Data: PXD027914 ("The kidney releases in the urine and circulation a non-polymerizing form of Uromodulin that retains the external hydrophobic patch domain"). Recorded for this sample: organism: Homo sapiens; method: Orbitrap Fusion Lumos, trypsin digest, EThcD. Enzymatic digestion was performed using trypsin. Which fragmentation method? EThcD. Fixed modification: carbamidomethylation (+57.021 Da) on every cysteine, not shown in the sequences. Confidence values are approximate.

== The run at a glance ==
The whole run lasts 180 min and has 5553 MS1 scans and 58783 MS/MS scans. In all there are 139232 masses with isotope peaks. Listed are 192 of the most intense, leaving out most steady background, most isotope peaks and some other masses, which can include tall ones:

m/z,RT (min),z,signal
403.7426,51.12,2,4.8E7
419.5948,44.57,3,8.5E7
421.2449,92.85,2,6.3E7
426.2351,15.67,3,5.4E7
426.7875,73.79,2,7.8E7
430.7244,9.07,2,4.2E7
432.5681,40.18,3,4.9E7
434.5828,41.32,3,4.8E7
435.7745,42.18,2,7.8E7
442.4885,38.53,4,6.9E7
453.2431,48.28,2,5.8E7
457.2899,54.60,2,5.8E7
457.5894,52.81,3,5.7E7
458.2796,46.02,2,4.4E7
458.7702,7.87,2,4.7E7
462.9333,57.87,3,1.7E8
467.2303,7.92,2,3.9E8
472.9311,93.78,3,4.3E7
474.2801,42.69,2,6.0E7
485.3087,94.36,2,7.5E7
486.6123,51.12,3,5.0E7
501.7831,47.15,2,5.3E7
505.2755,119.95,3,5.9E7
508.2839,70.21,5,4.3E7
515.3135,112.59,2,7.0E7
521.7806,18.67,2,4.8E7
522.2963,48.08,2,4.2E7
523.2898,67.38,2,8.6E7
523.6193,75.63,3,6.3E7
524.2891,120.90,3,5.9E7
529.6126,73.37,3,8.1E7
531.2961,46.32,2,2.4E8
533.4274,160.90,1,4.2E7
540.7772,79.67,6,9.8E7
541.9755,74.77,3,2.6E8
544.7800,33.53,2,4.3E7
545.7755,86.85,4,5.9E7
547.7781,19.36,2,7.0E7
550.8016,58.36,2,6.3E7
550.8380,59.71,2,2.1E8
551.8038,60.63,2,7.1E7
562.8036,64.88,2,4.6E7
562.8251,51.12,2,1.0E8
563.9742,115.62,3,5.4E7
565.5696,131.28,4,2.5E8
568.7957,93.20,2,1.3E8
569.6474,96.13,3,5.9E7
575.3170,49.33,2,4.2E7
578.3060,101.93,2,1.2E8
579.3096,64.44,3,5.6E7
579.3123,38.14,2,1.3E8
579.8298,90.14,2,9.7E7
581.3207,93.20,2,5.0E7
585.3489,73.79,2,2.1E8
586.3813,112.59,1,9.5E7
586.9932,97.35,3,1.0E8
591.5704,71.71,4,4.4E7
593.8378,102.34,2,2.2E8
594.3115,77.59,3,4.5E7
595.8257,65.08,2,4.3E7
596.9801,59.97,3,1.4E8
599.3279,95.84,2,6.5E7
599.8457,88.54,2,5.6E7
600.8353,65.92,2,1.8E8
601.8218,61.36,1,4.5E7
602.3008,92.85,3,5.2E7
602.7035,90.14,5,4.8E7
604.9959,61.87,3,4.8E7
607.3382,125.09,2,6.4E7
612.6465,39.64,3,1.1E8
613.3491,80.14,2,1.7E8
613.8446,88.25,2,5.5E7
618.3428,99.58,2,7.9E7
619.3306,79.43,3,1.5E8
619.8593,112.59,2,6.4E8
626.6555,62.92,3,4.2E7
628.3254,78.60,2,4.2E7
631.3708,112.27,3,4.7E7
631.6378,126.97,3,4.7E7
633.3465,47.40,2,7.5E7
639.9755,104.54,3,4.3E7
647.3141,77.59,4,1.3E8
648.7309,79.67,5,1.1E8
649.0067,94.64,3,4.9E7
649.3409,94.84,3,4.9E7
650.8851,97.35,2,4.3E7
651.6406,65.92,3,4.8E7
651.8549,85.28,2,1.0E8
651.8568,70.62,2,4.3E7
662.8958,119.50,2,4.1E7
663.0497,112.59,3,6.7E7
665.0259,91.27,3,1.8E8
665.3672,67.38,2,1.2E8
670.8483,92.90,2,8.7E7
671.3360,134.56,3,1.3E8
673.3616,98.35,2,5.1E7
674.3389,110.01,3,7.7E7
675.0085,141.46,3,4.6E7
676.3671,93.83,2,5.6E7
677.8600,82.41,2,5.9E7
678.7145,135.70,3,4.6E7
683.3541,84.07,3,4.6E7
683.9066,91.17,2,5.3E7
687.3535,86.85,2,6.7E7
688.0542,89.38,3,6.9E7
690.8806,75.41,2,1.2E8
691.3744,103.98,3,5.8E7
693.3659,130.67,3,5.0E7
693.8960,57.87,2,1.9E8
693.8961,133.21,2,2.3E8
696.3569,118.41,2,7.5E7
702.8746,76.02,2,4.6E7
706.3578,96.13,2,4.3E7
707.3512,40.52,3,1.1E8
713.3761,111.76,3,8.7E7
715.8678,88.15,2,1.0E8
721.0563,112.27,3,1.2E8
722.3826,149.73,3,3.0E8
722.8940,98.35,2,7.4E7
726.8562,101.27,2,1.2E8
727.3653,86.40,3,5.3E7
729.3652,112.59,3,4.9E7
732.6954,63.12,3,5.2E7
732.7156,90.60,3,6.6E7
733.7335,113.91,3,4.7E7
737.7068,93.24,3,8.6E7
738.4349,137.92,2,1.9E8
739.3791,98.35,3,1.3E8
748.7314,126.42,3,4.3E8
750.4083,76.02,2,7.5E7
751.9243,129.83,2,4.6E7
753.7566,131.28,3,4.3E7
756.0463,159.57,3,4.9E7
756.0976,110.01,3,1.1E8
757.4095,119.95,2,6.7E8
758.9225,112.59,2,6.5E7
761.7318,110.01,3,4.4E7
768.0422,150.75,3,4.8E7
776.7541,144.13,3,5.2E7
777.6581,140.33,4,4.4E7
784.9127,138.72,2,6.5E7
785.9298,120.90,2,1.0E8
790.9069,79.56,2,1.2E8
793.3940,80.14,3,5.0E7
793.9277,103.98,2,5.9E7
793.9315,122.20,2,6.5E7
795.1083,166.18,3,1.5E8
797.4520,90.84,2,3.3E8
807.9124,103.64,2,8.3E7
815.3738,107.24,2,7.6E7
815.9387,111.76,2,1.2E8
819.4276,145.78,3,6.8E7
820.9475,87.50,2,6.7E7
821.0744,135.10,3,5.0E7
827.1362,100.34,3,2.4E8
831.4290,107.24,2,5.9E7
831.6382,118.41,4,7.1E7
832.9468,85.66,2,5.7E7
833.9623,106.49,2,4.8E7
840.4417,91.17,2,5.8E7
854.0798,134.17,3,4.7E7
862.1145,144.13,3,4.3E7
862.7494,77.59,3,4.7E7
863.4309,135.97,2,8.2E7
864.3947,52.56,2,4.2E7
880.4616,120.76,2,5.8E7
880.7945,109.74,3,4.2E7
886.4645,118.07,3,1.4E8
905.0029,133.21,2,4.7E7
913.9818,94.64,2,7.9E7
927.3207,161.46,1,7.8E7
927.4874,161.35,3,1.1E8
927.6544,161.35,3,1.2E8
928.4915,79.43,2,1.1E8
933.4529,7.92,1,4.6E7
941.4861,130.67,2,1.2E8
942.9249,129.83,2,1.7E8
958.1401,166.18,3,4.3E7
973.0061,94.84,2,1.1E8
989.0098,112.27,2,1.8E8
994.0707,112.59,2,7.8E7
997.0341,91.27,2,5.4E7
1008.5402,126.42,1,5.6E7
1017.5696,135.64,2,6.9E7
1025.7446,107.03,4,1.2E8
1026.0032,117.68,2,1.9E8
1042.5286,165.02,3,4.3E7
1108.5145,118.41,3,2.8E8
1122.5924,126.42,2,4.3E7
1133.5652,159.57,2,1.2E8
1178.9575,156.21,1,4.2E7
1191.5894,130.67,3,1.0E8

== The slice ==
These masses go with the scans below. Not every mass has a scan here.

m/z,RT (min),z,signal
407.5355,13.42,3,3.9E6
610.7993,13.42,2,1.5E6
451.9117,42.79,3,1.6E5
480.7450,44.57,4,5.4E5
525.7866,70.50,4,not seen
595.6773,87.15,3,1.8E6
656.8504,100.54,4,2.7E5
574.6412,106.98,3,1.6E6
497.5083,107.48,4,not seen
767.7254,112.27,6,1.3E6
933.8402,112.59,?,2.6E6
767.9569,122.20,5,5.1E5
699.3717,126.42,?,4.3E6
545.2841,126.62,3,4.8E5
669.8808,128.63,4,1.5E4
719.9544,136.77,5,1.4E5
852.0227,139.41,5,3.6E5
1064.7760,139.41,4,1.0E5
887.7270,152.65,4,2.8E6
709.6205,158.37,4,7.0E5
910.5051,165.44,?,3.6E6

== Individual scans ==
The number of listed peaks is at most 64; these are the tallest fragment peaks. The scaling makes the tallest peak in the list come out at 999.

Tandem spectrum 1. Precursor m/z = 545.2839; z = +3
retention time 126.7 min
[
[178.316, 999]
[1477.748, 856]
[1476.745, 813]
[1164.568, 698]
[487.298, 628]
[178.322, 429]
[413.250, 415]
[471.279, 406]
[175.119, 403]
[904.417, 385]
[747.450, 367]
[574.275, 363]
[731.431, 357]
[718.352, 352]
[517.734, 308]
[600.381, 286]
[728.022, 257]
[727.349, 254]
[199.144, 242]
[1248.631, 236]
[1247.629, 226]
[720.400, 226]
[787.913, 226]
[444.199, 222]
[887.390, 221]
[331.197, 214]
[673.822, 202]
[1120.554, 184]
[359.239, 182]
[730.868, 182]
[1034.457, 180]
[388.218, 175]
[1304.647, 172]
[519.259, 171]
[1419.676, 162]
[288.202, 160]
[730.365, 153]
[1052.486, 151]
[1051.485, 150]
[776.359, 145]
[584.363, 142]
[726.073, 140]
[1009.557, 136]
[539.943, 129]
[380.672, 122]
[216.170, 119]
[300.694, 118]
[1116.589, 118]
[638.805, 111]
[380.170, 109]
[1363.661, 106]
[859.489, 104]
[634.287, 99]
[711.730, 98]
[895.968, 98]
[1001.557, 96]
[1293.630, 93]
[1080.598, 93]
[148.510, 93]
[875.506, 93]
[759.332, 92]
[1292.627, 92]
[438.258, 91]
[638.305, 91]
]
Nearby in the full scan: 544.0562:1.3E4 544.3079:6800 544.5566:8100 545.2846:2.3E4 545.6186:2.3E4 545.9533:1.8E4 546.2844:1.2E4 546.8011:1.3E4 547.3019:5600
Possible identities:
1. VVDGMDAAQFIQAIR (moderate, 75%)
2. VVDGMDAAQFIQALR (very low, 25%)
Fragment matches (top candidate): 175.119 -> y1+ | 288.202 -> y2+ | 359.239 -> y3+ | 487.298 -> y4+ | 600.381 -> y5+ | 300.694 -> y5++ | 747.450 -> y6+ | 875.506 -> y7+ | 438.258 -> y7++ | 718.352 -> y13++ | 471.279 -> z4+ | 584.363 -> z5+ | 731.431 -> z6+ | 859.489 -> z7+ | 1001.557 -> z9+ | 1116.589 -> z10+ | 1247.629 -> z11+ | 1304.647 -> z12+ | 1419.676 -> z13+ | 199.144 -> b2+ | 759.332 -> b8+ | 887.390 -> b9+ | 1034.457 -> b10+ | 216.170 -> c2+ | 331.197 -> c3+ | 388.218 -> c4+ | 519.259 -> c5+ | 634.287 -> c6+ | 776.359 -> c8+ | 904.417 -> c9+ | 1051.485 -> c10+ | 1164.568 -> c11+ | 1292.627 -> c12+ | 1363.661 -> c13+ | 1476.745 -> c14+ | 1248.631 -> z11+H+ | 1052.486 -> c10+ isotope | 1293.630 -> c12+ isotope | 1477.748 -> c14+ isotope

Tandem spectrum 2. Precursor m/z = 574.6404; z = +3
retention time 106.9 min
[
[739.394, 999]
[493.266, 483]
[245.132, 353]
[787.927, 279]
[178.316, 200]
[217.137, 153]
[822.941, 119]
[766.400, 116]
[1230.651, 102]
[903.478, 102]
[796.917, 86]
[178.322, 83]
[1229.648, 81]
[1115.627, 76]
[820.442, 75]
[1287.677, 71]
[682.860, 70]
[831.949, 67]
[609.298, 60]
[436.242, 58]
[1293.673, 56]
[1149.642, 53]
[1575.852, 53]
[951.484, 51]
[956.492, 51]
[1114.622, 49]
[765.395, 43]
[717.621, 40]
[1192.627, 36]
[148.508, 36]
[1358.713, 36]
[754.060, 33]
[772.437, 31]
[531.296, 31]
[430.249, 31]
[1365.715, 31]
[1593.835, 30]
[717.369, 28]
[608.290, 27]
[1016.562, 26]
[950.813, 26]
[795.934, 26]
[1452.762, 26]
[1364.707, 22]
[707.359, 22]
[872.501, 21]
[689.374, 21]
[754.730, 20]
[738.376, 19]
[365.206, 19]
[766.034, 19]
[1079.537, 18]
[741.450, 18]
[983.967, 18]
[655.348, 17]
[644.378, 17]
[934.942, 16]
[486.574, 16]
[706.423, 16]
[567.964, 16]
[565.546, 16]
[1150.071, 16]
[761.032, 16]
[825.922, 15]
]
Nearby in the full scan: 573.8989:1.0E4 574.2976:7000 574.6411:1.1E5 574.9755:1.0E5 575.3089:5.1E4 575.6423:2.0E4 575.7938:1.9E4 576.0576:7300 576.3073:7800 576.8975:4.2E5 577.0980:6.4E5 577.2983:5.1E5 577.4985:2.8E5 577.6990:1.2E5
Possible identities:
1. MLPATLQMIVDGAHPK (very high, 99%)
Fragment matches: 655.348 -> y12++ | 739.394 -> y14++ | 795.934 -> y15++ | 365.206 -> z3+ | 436.242 -> z4+ | 493.266 -> z5+ | 608.290 -> z6+ | 707.359 -> z7+ | 820.442 -> z8+ | 951.484 -> z9+ | 1079.537 -> z10+ | 1192.627 -> z11+ | 1293.673 -> z12+ | 1364.707 -> z13+ | 682.860 -> z13++ | 787.927 -> z15++ | 245.132 -> b2+ | 430.249 -> c4+ | 531.296 -> c5+ | 644.378 -> c6+ | 772.437 -> c7+ | 903.478 -> c8+ | 1016.562 -> c9+ | 1115.627 -> c10+ | 1230.651 -> c11+ | 1287.677 -> c12+ | 1358.713 -> c13+ | 796.917 -> c15++ | 609.298 -> z6+H+ | 1365.715 -> z13+H+ | 1575.852 -> z15+H+ | 1114.622 -> c10-H+ | 1229.648 -> c11-H+ | 217.137 -> a2+

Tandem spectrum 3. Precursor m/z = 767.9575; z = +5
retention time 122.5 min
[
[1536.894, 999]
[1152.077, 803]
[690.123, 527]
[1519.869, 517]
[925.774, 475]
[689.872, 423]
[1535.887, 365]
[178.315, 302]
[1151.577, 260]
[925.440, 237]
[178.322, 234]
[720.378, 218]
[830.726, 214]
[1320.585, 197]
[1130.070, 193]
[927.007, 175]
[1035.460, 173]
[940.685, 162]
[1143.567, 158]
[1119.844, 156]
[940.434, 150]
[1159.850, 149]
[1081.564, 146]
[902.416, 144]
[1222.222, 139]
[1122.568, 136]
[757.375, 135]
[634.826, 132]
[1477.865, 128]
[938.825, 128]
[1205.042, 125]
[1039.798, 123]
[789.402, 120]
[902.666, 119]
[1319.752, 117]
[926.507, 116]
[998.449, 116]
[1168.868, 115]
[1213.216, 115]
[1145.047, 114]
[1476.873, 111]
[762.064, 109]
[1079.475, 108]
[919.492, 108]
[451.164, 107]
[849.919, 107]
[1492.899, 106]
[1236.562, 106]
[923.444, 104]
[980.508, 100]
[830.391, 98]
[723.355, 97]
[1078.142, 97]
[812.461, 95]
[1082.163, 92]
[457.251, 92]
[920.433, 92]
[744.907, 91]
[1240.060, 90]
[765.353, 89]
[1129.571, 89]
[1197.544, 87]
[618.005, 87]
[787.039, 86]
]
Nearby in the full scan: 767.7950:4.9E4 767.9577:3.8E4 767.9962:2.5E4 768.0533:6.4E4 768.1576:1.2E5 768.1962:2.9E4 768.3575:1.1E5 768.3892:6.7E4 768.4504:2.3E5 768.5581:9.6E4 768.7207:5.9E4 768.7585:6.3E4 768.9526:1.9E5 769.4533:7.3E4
Possible identities:
1. MVILMDDEDRENEGDIIMAAEACKPEHINFMAK (high, 90%)
Fragment matches: 723.355 -> y12++ | 830.391 -> y22+++ | 925.440 -> y24+++ | 787.039 -> z21+++ | 1039.798 -> z27+++ | 1078.142 -> z28+++ | 720.378 -> c6+ | 1079.475 -> c9+ | 1240.060 -> c22++ | 998.449 -> c26+++ | 1119.844 -> c29+++ | 1168.868 -> c30+++ | 1236.562 -> y22-NH3++ | 830.726 -> y22+++ isotope | 925.774 -> y24+++ isotope

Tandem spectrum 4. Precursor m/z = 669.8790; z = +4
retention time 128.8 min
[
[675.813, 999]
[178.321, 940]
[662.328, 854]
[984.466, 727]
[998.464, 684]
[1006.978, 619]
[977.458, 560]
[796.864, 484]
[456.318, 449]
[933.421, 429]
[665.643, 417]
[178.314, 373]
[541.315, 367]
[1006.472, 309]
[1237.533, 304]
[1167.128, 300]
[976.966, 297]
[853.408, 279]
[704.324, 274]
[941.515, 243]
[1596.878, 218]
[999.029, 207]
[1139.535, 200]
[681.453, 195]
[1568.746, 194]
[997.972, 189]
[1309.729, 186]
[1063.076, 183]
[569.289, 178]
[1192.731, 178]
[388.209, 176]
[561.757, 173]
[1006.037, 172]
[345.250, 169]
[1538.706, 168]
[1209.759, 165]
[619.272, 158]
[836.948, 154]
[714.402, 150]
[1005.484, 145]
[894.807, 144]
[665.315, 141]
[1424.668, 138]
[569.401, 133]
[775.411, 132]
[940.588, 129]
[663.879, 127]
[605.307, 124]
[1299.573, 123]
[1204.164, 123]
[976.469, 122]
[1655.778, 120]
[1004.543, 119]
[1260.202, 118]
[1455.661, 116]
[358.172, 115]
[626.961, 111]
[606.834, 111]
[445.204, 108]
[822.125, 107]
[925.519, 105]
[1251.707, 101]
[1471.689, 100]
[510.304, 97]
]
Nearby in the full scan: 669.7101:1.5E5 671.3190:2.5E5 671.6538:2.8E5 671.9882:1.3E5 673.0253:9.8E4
Possible identities:
1. LTLNPTWTIPPTIMREDKLPAIR (high, 90%)
Fragment matches: 681.453 -> z6+ | 925.519 -> z8+ | 541.315 -> z9++ | 606.834 -> z10++ | 1167.128 -> z20++ | 345.250 -> c3+ | 1251.707 -> c11+ | 1596.878 -> c14+ | 941.515 -> c16++ | 999.029 -> c17++ | 1063.076 -> c18++ | 1260.202 -> c22++

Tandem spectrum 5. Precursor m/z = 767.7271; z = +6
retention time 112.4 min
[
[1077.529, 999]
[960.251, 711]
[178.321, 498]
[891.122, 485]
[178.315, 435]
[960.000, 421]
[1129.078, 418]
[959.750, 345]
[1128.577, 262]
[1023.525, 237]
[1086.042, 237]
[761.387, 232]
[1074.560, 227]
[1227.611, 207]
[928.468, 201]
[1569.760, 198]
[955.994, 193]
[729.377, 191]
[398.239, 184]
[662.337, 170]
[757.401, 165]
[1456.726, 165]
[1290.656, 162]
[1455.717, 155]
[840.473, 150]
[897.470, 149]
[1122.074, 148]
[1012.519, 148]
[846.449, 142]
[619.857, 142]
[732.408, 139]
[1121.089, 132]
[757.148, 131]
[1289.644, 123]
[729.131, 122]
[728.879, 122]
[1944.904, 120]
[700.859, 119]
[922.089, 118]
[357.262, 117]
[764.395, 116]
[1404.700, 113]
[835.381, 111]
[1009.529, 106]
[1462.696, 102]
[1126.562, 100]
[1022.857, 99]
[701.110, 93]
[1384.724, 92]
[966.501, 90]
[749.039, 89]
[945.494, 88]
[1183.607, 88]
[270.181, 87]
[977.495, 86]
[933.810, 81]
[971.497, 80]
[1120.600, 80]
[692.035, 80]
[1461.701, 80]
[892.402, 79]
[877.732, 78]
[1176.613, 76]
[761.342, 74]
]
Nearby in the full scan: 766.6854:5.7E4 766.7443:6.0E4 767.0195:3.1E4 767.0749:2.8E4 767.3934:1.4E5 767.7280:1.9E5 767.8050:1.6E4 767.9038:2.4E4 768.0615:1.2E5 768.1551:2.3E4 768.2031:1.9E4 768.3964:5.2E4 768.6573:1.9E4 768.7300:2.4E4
Possible identities: unknown

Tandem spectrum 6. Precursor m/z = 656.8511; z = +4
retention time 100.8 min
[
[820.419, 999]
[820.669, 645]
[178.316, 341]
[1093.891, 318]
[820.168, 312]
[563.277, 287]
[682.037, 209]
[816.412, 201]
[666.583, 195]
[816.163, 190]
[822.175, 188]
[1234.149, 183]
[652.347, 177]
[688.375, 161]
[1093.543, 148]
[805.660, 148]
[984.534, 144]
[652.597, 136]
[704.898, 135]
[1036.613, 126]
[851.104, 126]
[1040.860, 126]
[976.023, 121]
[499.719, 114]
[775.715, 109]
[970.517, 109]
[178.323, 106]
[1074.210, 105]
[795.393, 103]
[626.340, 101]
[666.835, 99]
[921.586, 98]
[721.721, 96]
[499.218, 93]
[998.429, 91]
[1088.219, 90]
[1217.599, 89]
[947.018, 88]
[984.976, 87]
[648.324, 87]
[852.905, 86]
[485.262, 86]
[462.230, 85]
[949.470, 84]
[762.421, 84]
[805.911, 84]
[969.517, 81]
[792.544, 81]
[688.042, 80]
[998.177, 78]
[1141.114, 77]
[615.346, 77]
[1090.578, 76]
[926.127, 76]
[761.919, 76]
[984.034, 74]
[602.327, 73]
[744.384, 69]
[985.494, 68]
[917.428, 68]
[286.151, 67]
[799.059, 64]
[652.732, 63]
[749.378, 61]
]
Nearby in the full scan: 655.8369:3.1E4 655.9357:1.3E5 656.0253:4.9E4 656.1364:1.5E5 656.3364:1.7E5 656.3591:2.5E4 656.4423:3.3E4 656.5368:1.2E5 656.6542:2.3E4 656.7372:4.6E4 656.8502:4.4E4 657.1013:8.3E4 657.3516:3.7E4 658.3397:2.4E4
Possible identities:
1. VILPRPVEDRESNWLASVTTEGR (very high, 99%)
Fragment matches: 462.230 -> y4+ | 563.277 -> y5+ | 749.378 -> y7+ | 820.419 -> y8+ | 1217.599 -> z11+ | 795.393 -> z14++ | 852.905 -> z15++ | 917.428 -> z16++ | 1093.543 -> z19++ | 602.327 -> b15+++ | 688.042 -> b18+++ | 721.721 -> b19+++ | 792.544 -> c7+ | 921.586 -> c8+ | 1036.613 -> c9+ | 704.898 -> c12++ | 761.919 -> c13++ | 947.018 -> c16++ | 1141.114 -> c20++ | 1234.149 -> c22++ | 652.347 -> parent-H2O++++ | 652.597 -> parent-NH3++++ | 688.375 -> b18+++ isotope | 762.421 -> c13++ isotope

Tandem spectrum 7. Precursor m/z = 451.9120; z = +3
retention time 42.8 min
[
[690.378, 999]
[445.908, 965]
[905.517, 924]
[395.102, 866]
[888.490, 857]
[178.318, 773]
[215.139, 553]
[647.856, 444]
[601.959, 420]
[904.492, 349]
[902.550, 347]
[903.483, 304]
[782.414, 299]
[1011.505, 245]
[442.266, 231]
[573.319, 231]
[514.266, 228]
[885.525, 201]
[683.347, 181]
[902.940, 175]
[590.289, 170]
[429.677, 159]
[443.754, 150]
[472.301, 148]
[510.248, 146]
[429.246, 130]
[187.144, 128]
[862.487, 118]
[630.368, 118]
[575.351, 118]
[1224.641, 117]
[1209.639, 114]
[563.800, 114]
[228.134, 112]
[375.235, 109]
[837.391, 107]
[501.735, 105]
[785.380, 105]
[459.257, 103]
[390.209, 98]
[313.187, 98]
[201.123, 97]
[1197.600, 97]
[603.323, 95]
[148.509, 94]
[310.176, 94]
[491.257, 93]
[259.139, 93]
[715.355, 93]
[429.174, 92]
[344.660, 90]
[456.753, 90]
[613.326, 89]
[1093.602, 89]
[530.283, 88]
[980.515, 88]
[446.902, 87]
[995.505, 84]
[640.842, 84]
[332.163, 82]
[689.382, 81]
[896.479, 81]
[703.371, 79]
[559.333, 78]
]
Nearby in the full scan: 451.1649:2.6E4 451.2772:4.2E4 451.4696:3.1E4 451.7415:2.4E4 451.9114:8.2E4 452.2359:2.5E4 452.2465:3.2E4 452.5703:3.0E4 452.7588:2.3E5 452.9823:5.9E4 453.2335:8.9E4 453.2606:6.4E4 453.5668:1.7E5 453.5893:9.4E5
Possible identities:
1. QVVDSHVTPLMK (very high, 99%)
Fragment matches: 456.753 -> y8++ | 514.266 -> y9++ | 563.800 -> y10++ | 573.319 -> z5+ | 896.479 -> z8+ | 1011.505 -> z9+ | 1209.639 -> z11+ | 228.134 -> b2+ | 459.257 -> c4+ | 683.347 -> c6+ | 782.414 -> c7+ | 980.515 -> c9+ | 1093.602 -> c10+ | 1224.641 -> c11+ | 310.176 -> b3-NH3+ | 445.908 -> parent-H2O+++

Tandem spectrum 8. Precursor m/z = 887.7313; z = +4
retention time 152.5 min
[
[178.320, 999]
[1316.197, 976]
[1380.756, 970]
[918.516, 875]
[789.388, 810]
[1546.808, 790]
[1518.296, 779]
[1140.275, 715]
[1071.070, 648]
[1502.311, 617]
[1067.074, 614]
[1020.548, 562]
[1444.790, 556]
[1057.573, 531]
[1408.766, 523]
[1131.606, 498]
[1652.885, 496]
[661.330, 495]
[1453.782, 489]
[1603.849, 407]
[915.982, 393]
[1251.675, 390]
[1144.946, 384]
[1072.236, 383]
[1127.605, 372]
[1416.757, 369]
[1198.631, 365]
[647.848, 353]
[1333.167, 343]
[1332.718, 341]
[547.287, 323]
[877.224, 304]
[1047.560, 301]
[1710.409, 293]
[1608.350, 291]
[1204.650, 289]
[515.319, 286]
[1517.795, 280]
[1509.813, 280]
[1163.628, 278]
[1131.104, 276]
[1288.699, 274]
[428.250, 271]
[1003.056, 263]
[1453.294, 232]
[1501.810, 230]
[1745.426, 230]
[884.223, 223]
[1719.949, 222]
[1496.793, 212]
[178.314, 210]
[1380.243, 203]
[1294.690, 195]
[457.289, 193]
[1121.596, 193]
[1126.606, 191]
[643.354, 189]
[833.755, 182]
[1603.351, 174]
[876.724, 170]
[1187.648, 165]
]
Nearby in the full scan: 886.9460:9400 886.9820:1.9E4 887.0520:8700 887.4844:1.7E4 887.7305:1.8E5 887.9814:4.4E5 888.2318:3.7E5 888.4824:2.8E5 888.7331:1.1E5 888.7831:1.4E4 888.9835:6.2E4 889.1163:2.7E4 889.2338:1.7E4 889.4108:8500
Possible identities:
1. VAFDPNQRPVGIPTIPGNLEQLQEKFEGIVNK (low, 50%)
2. VAFDPNQRPVGIPTLPGNLEQLQEKFEGIVNK (low, 50%)
Fragment matches (top candidate): 1127.605 -> y20++ | 1126.606 -> y30+++ | 457.289 -> z4+ | 643.354 -> z6+ | 918.516 -> z8+ | 1047.560 -> z9+ | 1288.699 -> z11+ | 1416.757 -> z12+ | 1020.548 -> z18++ | 1071.070 -> z19++ | 1204.650 -> z22++ | 1380.756 -> z25++ | 1444.790 -> z26++ | 1501.810 -> z27++ | 1072.236 -> z29+++ | 1144.946 -> z31+++ | 1294.690 -> b12+ | 647.848 -> b12++ | 547.287 -> c5+ | 661.330 -> c6+ | 789.388 -> c7+ | 1198.631 -> c11+ | 1408.766 -> c13+ | 1509.813 -> c14+ | 1719.949 -> c16+ | 1067.074 -> c20++ | 1131.104 -> c21++ | 1187.648 -> c22++ | 1251.675 -> c23++ | 1316.197 -> c24++ | 1380.243 -> c25++ | 1453.782 -> c26++ | 1518.296 -> c27++ | 1546.808 -> c28++ | 1603.351 -> c29++ | 1652.885 -> c30++ | 1140.275 -> c31+++ | 515.319 -> z5+H+ | 1131.606 -> c21++ isotope | 1502.311 -> z27++ isotope | 1603.849 -> c29++ isotope

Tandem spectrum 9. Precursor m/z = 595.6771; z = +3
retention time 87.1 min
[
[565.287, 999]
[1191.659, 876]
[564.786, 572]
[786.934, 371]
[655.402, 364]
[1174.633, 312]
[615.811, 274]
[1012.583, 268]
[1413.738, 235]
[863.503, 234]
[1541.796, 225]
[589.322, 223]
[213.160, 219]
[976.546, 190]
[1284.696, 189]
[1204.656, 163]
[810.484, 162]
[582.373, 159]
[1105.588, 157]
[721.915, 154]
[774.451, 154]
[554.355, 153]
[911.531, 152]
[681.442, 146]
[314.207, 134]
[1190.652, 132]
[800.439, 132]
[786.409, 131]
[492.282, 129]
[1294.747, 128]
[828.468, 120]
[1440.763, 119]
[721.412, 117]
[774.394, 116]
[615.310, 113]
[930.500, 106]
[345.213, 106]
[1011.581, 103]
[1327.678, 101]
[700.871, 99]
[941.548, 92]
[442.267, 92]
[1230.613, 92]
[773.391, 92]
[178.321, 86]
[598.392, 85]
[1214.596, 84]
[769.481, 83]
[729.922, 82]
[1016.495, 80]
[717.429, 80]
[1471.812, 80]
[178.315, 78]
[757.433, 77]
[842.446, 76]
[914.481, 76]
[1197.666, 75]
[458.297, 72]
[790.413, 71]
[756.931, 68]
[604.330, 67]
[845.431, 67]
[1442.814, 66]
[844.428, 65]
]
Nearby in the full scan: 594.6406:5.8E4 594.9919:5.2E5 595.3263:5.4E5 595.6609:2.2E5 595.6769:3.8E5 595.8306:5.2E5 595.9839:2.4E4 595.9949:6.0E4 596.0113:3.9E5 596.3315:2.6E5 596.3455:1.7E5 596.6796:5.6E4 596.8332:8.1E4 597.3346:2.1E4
Possible identities:
1. LVDFKPGTTEVVPALAK (very high, 99%)
Fragment matches: 598.392 -> y6+ | 786.934 -> y15++ | 582.373 -> z6+ | 681.442 -> z7+ | 810.484 -> z8+ | 911.531 -> z9+ | 1012.583 -> z10+ | 1294.747 -> z13+ | 721.412 -> z14++ | 213.160 -> b2+ | 345.213 -> c3+ | 492.282 -> c4+ | 717.429 -> c6+ | 774.451 -> c7+ | 976.546 -> c9+ | 1105.588 -> c10+ | 1204.656 -> c11+ | 1471.812 -> c14+ | 828.468 -> c16++ | 314.207 -> y3-NH3+ | 721.915 -> z14++ isotope

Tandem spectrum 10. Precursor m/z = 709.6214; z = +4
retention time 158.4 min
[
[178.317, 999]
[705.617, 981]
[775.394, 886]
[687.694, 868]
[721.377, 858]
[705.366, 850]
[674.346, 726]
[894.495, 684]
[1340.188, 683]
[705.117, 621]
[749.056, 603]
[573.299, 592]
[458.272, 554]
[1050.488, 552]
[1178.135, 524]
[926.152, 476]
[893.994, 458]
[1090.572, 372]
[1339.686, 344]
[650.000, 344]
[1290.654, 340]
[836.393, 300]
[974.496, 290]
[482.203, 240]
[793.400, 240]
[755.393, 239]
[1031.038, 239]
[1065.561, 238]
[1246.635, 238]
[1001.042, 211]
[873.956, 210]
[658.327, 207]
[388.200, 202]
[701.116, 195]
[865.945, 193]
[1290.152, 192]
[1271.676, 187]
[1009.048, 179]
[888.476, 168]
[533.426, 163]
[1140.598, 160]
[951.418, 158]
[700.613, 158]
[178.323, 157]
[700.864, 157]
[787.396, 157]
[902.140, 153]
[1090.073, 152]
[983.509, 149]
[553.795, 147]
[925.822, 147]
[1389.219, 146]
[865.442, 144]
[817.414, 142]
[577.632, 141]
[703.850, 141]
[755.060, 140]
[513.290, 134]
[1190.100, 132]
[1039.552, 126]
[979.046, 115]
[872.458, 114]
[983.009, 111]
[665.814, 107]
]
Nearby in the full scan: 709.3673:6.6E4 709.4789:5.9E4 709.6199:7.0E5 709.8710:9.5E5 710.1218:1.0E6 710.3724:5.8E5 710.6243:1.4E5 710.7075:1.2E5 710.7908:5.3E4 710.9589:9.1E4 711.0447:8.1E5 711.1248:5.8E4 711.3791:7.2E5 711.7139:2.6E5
Possible identities:
1. DYWKPEDVKIDNLIFAITTDPSVR (very high, 99%)
Fragment matches: 458.272 -> y4+ | 573.299 -> y5+ | 674.346 -> y6+ | 775.394 -> y7+ | 388.200 -> y7++ | 888.476 -> y8+ | 553.795 -> y10++ | 1009.048 -> y18++ | 658.327 -> z6+ | 872.458 -> z8+ | 1090.572 -> z10+ | 893.994 -> z16++ | 1001.042 -> z18++ | 1065.561 -> z19++ | 1178.135 -> z21++ | 902.140 -> z23+++ | 865.442 -> b14++ | 974.496 -> b16++ | 650.000 -> b16+++ | 1031.038 -> b17++ | 687.694 -> b17+++ | 721.377 -> b18+++ | 755.060 -> b19+++ | 793.400 -> b20+++ | 482.203 -> c3+ | 836.393 -> c6+ | 951.418 -> c7+ | 1050.488 -> c8+ | 703.850 -> c11++ | 817.414 -> c13++ | 873.956 -> c14++ | 983.009 -> c16++ | 1039.552 -> c17++ | 1090.073 -> c18++ | 1140.598 -> c19++ | 1246.635 -> c21++ | 1290.152 -> c22++ | 1339.686 -> c23++ | 1290.654 -> c10-H+ | 705.117 -> parent-H2O++++ | 705.366 -> parent-NH3++++ | 705.617 -> parent-NH3++++ isotope | 755.393 -> b19+++ isotope | 865.945 -> b14++ isotope | 894.495 -> z16++ isotope | 983.509 -> c16++ isotope | 1340.188 -> c23++ isotope

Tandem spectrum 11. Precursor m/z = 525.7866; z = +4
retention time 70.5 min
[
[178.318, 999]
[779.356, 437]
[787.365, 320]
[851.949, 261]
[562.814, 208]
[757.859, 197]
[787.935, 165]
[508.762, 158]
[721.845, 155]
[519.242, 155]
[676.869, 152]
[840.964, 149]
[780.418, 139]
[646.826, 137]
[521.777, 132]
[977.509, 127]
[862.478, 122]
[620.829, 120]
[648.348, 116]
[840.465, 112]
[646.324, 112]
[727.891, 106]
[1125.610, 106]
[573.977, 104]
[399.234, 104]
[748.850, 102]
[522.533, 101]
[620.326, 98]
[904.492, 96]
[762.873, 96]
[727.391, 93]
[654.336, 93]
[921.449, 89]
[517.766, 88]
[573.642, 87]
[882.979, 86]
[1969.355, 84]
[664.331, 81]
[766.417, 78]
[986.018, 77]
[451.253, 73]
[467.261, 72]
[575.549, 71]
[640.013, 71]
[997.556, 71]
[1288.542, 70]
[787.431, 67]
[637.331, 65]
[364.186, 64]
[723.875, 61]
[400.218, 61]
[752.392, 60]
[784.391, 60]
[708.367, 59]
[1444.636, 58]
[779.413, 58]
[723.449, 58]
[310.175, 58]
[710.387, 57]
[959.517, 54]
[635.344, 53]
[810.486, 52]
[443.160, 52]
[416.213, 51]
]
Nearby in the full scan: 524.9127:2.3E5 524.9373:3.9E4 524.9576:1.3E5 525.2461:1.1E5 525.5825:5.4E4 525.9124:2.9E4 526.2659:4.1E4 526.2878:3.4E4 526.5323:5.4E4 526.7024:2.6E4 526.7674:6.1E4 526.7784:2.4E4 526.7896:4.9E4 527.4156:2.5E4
Possible identities: unassigned

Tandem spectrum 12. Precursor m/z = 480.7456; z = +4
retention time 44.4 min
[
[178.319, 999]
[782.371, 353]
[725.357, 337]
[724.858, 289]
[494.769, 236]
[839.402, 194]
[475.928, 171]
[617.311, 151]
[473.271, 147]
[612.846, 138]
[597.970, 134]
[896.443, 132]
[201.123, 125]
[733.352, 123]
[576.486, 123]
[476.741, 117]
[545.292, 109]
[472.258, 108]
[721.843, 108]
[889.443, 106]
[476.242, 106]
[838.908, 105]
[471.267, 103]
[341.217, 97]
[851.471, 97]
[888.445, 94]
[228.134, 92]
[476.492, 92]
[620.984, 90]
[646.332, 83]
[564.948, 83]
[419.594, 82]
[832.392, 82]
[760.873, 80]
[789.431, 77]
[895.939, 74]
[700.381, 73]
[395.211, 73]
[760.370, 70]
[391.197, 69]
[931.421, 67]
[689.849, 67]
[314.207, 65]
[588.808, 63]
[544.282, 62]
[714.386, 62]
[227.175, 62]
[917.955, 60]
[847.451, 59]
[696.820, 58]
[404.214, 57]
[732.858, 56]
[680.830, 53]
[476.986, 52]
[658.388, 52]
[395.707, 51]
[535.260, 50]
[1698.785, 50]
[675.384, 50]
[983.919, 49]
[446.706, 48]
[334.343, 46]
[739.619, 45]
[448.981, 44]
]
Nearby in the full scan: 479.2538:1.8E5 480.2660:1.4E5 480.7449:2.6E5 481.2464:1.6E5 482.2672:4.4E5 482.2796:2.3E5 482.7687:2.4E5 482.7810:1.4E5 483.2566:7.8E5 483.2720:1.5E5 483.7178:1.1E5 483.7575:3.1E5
Possible identities:
1. AGVLDHLQHTSNSADNLK (very high, 99%)
Fragment matches: 732.858 -> y13++ | 564.948 -> y15+++ | 896.443 -> y16++ | 597.970 -> y16+++ | 544.282 -> z5+ | 832.392 -> z8+ | 838.908 -> z15++ | 888.445 -> z16++ | 228.134 -> b3+ | 341.217 -> b4+ | 680.830 -> b13++ | 473.271 -> c5+ | 851.471 -> c8+ | 494.769 -> c9++ | 545.292 -> c10++ | 588.808 -> c11++ | 724.858 -> c14++ | 782.371 -> c15++ | 839.402 -> c16++ | 895.939 -> c17++ | 476.242 -> parent-H2O++++ | 476.492 -> parent-NH3++++ | 476.741 -> parent-NH3++++ isotope | 725.357 -> c14++ isotope

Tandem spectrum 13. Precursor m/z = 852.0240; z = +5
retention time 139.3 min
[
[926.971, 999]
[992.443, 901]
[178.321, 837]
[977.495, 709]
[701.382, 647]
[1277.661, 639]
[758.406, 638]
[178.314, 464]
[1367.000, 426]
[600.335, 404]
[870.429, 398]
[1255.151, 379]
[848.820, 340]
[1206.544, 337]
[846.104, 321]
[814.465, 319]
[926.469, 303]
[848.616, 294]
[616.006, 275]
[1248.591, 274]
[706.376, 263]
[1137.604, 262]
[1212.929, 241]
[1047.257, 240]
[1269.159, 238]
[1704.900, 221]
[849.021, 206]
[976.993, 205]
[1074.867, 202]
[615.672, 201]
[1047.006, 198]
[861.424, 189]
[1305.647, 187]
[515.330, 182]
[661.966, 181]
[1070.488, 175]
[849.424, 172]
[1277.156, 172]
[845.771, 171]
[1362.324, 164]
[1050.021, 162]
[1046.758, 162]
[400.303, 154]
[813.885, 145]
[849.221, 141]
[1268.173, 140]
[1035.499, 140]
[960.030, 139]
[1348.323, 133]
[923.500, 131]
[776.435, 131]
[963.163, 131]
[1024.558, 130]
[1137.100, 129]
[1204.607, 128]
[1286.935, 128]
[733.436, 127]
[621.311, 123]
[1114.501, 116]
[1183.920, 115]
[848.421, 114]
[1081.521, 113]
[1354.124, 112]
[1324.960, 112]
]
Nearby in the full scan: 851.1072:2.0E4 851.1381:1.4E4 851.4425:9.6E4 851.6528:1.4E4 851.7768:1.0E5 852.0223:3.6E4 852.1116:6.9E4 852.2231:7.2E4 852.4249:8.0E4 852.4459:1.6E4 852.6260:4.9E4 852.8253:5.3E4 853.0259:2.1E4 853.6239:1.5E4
Possible identities:
1. RLIDFADPAHALTINPVGQSGVPFDTHYGDQAQSYIEGR (high, 90%)
Fragment matches: 992.443 -> y17++ | 661.966 -> y17+++ | 1070.488 -> y19++ | 1206.544 -> y22++ | 621.311 -> z5+ | 1035.499 -> z9+ | 615.672 -> b17+++ | 706.376 -> b20+++ | 1137.100 -> b22++ | 758.406 -> b22+++ | 400.303 -> c3+ | 515.330 -> c4+ | 733.436 -> c6+ | 776.435 -> c14++ | 960.030 -> c18++ | 963.163 -> c27+++ | 1074.867 -> c30+++ | 1183.920 -> c33+++ | 1212.929 -> c34+++ | 1367.000 -> c38+++ | 848.421 -> parent-H2O^5 | 848.616 -> parent-NH3^5 | 616.006 -> b17+++ isotope | 848.820 -> parent-NH3^5 isotope | 849.021 -> parent-NH3^5 2nd isotope | 849.221 -> parent-NH3^5 3rd isotope | 1137.604 -> b22++ isotope

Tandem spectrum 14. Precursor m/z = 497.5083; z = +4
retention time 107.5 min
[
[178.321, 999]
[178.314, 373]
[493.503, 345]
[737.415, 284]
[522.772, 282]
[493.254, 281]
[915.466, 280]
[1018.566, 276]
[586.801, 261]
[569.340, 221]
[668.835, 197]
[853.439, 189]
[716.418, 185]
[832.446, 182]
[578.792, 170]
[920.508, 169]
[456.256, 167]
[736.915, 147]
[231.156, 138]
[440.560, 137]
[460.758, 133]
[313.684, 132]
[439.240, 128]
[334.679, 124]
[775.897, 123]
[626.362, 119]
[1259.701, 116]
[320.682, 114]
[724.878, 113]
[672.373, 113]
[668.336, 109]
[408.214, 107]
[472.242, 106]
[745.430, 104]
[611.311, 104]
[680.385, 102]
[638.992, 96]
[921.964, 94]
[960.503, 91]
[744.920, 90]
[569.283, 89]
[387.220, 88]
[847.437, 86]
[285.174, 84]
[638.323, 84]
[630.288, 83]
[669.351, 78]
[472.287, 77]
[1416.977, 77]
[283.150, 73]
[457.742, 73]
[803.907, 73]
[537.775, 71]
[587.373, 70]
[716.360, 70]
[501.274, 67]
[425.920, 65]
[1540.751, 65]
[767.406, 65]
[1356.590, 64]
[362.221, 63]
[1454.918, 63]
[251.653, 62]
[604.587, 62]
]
Possible identities:
1. QHVGFVFQNFNLFPHR (very high, 99%)
Fragment matches: 522.772 -> y8++ | 586.801 -> y9++ | 440.560 -> y10+++ | 767.406 -> z6+ | 457.742 -> z7++ | 578.792 -> z9++ | 803.907 -> z13++ | 853.439 -> z14++ | 921.964 -> z15++ | 569.283 -> b5+ | 334.679 -> b6++ | 408.214 -> b7++ | 472.242 -> b8++ | 716.360 -> b12++ | 283.150 -> c2+ | 439.240 -> c4+ | 832.446 -> c7+ | 960.503 -> c8+ | 537.775 -> c9++ | 611.311 -> c10++ | 668.336 -> c11++ | 724.878 -> c12++ | 915.466 -> c15++ | 493.254 -> parent-NH3++++ | 493.503 -> parent-NH3++++ isotope

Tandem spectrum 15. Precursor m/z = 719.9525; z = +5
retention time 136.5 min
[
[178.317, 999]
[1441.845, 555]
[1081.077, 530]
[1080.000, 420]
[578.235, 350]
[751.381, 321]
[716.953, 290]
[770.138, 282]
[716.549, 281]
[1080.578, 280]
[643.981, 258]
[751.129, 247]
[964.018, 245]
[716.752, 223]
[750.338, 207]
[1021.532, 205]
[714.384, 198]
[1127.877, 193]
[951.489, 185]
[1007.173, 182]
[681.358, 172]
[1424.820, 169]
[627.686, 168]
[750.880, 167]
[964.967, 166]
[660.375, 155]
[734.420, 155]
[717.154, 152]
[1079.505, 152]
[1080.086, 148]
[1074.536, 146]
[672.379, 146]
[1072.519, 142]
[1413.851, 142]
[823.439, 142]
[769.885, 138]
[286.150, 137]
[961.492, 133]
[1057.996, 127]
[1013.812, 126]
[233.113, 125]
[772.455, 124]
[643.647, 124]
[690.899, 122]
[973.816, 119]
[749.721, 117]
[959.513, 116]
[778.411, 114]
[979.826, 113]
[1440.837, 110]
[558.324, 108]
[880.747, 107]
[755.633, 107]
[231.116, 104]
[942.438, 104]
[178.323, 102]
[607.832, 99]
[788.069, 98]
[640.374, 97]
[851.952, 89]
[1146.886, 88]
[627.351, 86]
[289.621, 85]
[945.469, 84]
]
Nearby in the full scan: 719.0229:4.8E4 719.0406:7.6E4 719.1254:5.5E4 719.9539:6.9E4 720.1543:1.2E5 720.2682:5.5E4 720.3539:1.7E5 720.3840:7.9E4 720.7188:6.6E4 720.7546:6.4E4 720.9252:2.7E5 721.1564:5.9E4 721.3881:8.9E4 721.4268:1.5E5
Possible identities: no reliable match

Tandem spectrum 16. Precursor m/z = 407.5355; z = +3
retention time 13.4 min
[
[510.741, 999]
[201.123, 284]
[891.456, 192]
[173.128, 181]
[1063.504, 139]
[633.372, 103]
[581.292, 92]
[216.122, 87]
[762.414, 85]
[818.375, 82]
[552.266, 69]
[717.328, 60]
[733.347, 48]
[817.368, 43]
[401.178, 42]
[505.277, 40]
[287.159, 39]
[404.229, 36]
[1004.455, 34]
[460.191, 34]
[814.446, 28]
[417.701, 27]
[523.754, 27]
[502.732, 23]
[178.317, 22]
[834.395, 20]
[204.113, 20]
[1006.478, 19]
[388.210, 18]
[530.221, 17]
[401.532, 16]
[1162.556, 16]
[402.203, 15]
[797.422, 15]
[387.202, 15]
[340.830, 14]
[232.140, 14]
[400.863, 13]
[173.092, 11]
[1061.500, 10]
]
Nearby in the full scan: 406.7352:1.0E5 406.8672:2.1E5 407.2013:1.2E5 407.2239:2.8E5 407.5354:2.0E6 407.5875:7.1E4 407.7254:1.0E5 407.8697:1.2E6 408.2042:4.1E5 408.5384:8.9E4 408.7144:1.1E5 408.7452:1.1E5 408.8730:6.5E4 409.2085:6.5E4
Possible identities:
1. TVWTKEEDGR (very high, 99%)
Fragment matches: 232.140 -> y2+ | 733.347 -> y6+ | 834.395 -> y7+ | 417.701 -> y7++ | 510.741 -> y8++ | 340.830 -> y8+++ | 216.122 -> z2+ | 460.191 -> z4+ | 717.328 -> z6+ | 818.375 -> z7+ | 1004.455 -> z8+ | 502.732 -> z8++ | 552.266 -> z9++ | 201.123 -> b2+ | 387.202 -> b3+ | 404.229 -> c3+ | 505.277 -> c4+ | 633.372 -> c5+ | 762.414 -> c6+ | 891.456 -> c7+ | 1006.478 -> c8+ | 1063.504 -> c9+ | 817.368 -> y7-NH3+ | 173.128 -> a2+ | 401.532 -> parent-H2O+++

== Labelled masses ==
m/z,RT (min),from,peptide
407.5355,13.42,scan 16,TVWTKEEDGR
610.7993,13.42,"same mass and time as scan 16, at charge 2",TVWTKEEDGR
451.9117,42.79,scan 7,QVVDSHVTPLMK
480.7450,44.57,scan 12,AGVLDHLQHTSNSADNLK
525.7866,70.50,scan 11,no label
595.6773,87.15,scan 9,LVDFKPGTTEVVPALAK
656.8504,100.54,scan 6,VILPRPVEDRESNWLASVTTEGR
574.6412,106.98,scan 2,MLPATLQMIVDGAHPK
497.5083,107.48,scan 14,QHVGFVFQNFNLFPHR
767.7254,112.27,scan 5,no label
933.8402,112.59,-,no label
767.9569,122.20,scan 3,MVILMDDEDRENEGDIIMAAEACKPEHINFMAK
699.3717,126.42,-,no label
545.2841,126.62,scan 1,VVDGMDAAQFIQAIR (I or L uncertain)
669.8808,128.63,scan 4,LTLNPTWTIPPTIMREDKLPAIR
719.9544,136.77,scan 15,no label
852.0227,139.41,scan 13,RLIDFADPAHALTINPVGQSGVPFDTHYGDQAQSYIEGR
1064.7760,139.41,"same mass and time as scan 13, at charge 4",RLIDFADPAHALTINPVGQSGVPFDTHYGDQAQSYIEGR
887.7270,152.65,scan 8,VAFDPNQRPVGIPTIPGNLEQLQEKFEGIVNK (I or L uncertain)
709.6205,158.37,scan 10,DYWKPEDVKIDNLIFAITTDPSVR
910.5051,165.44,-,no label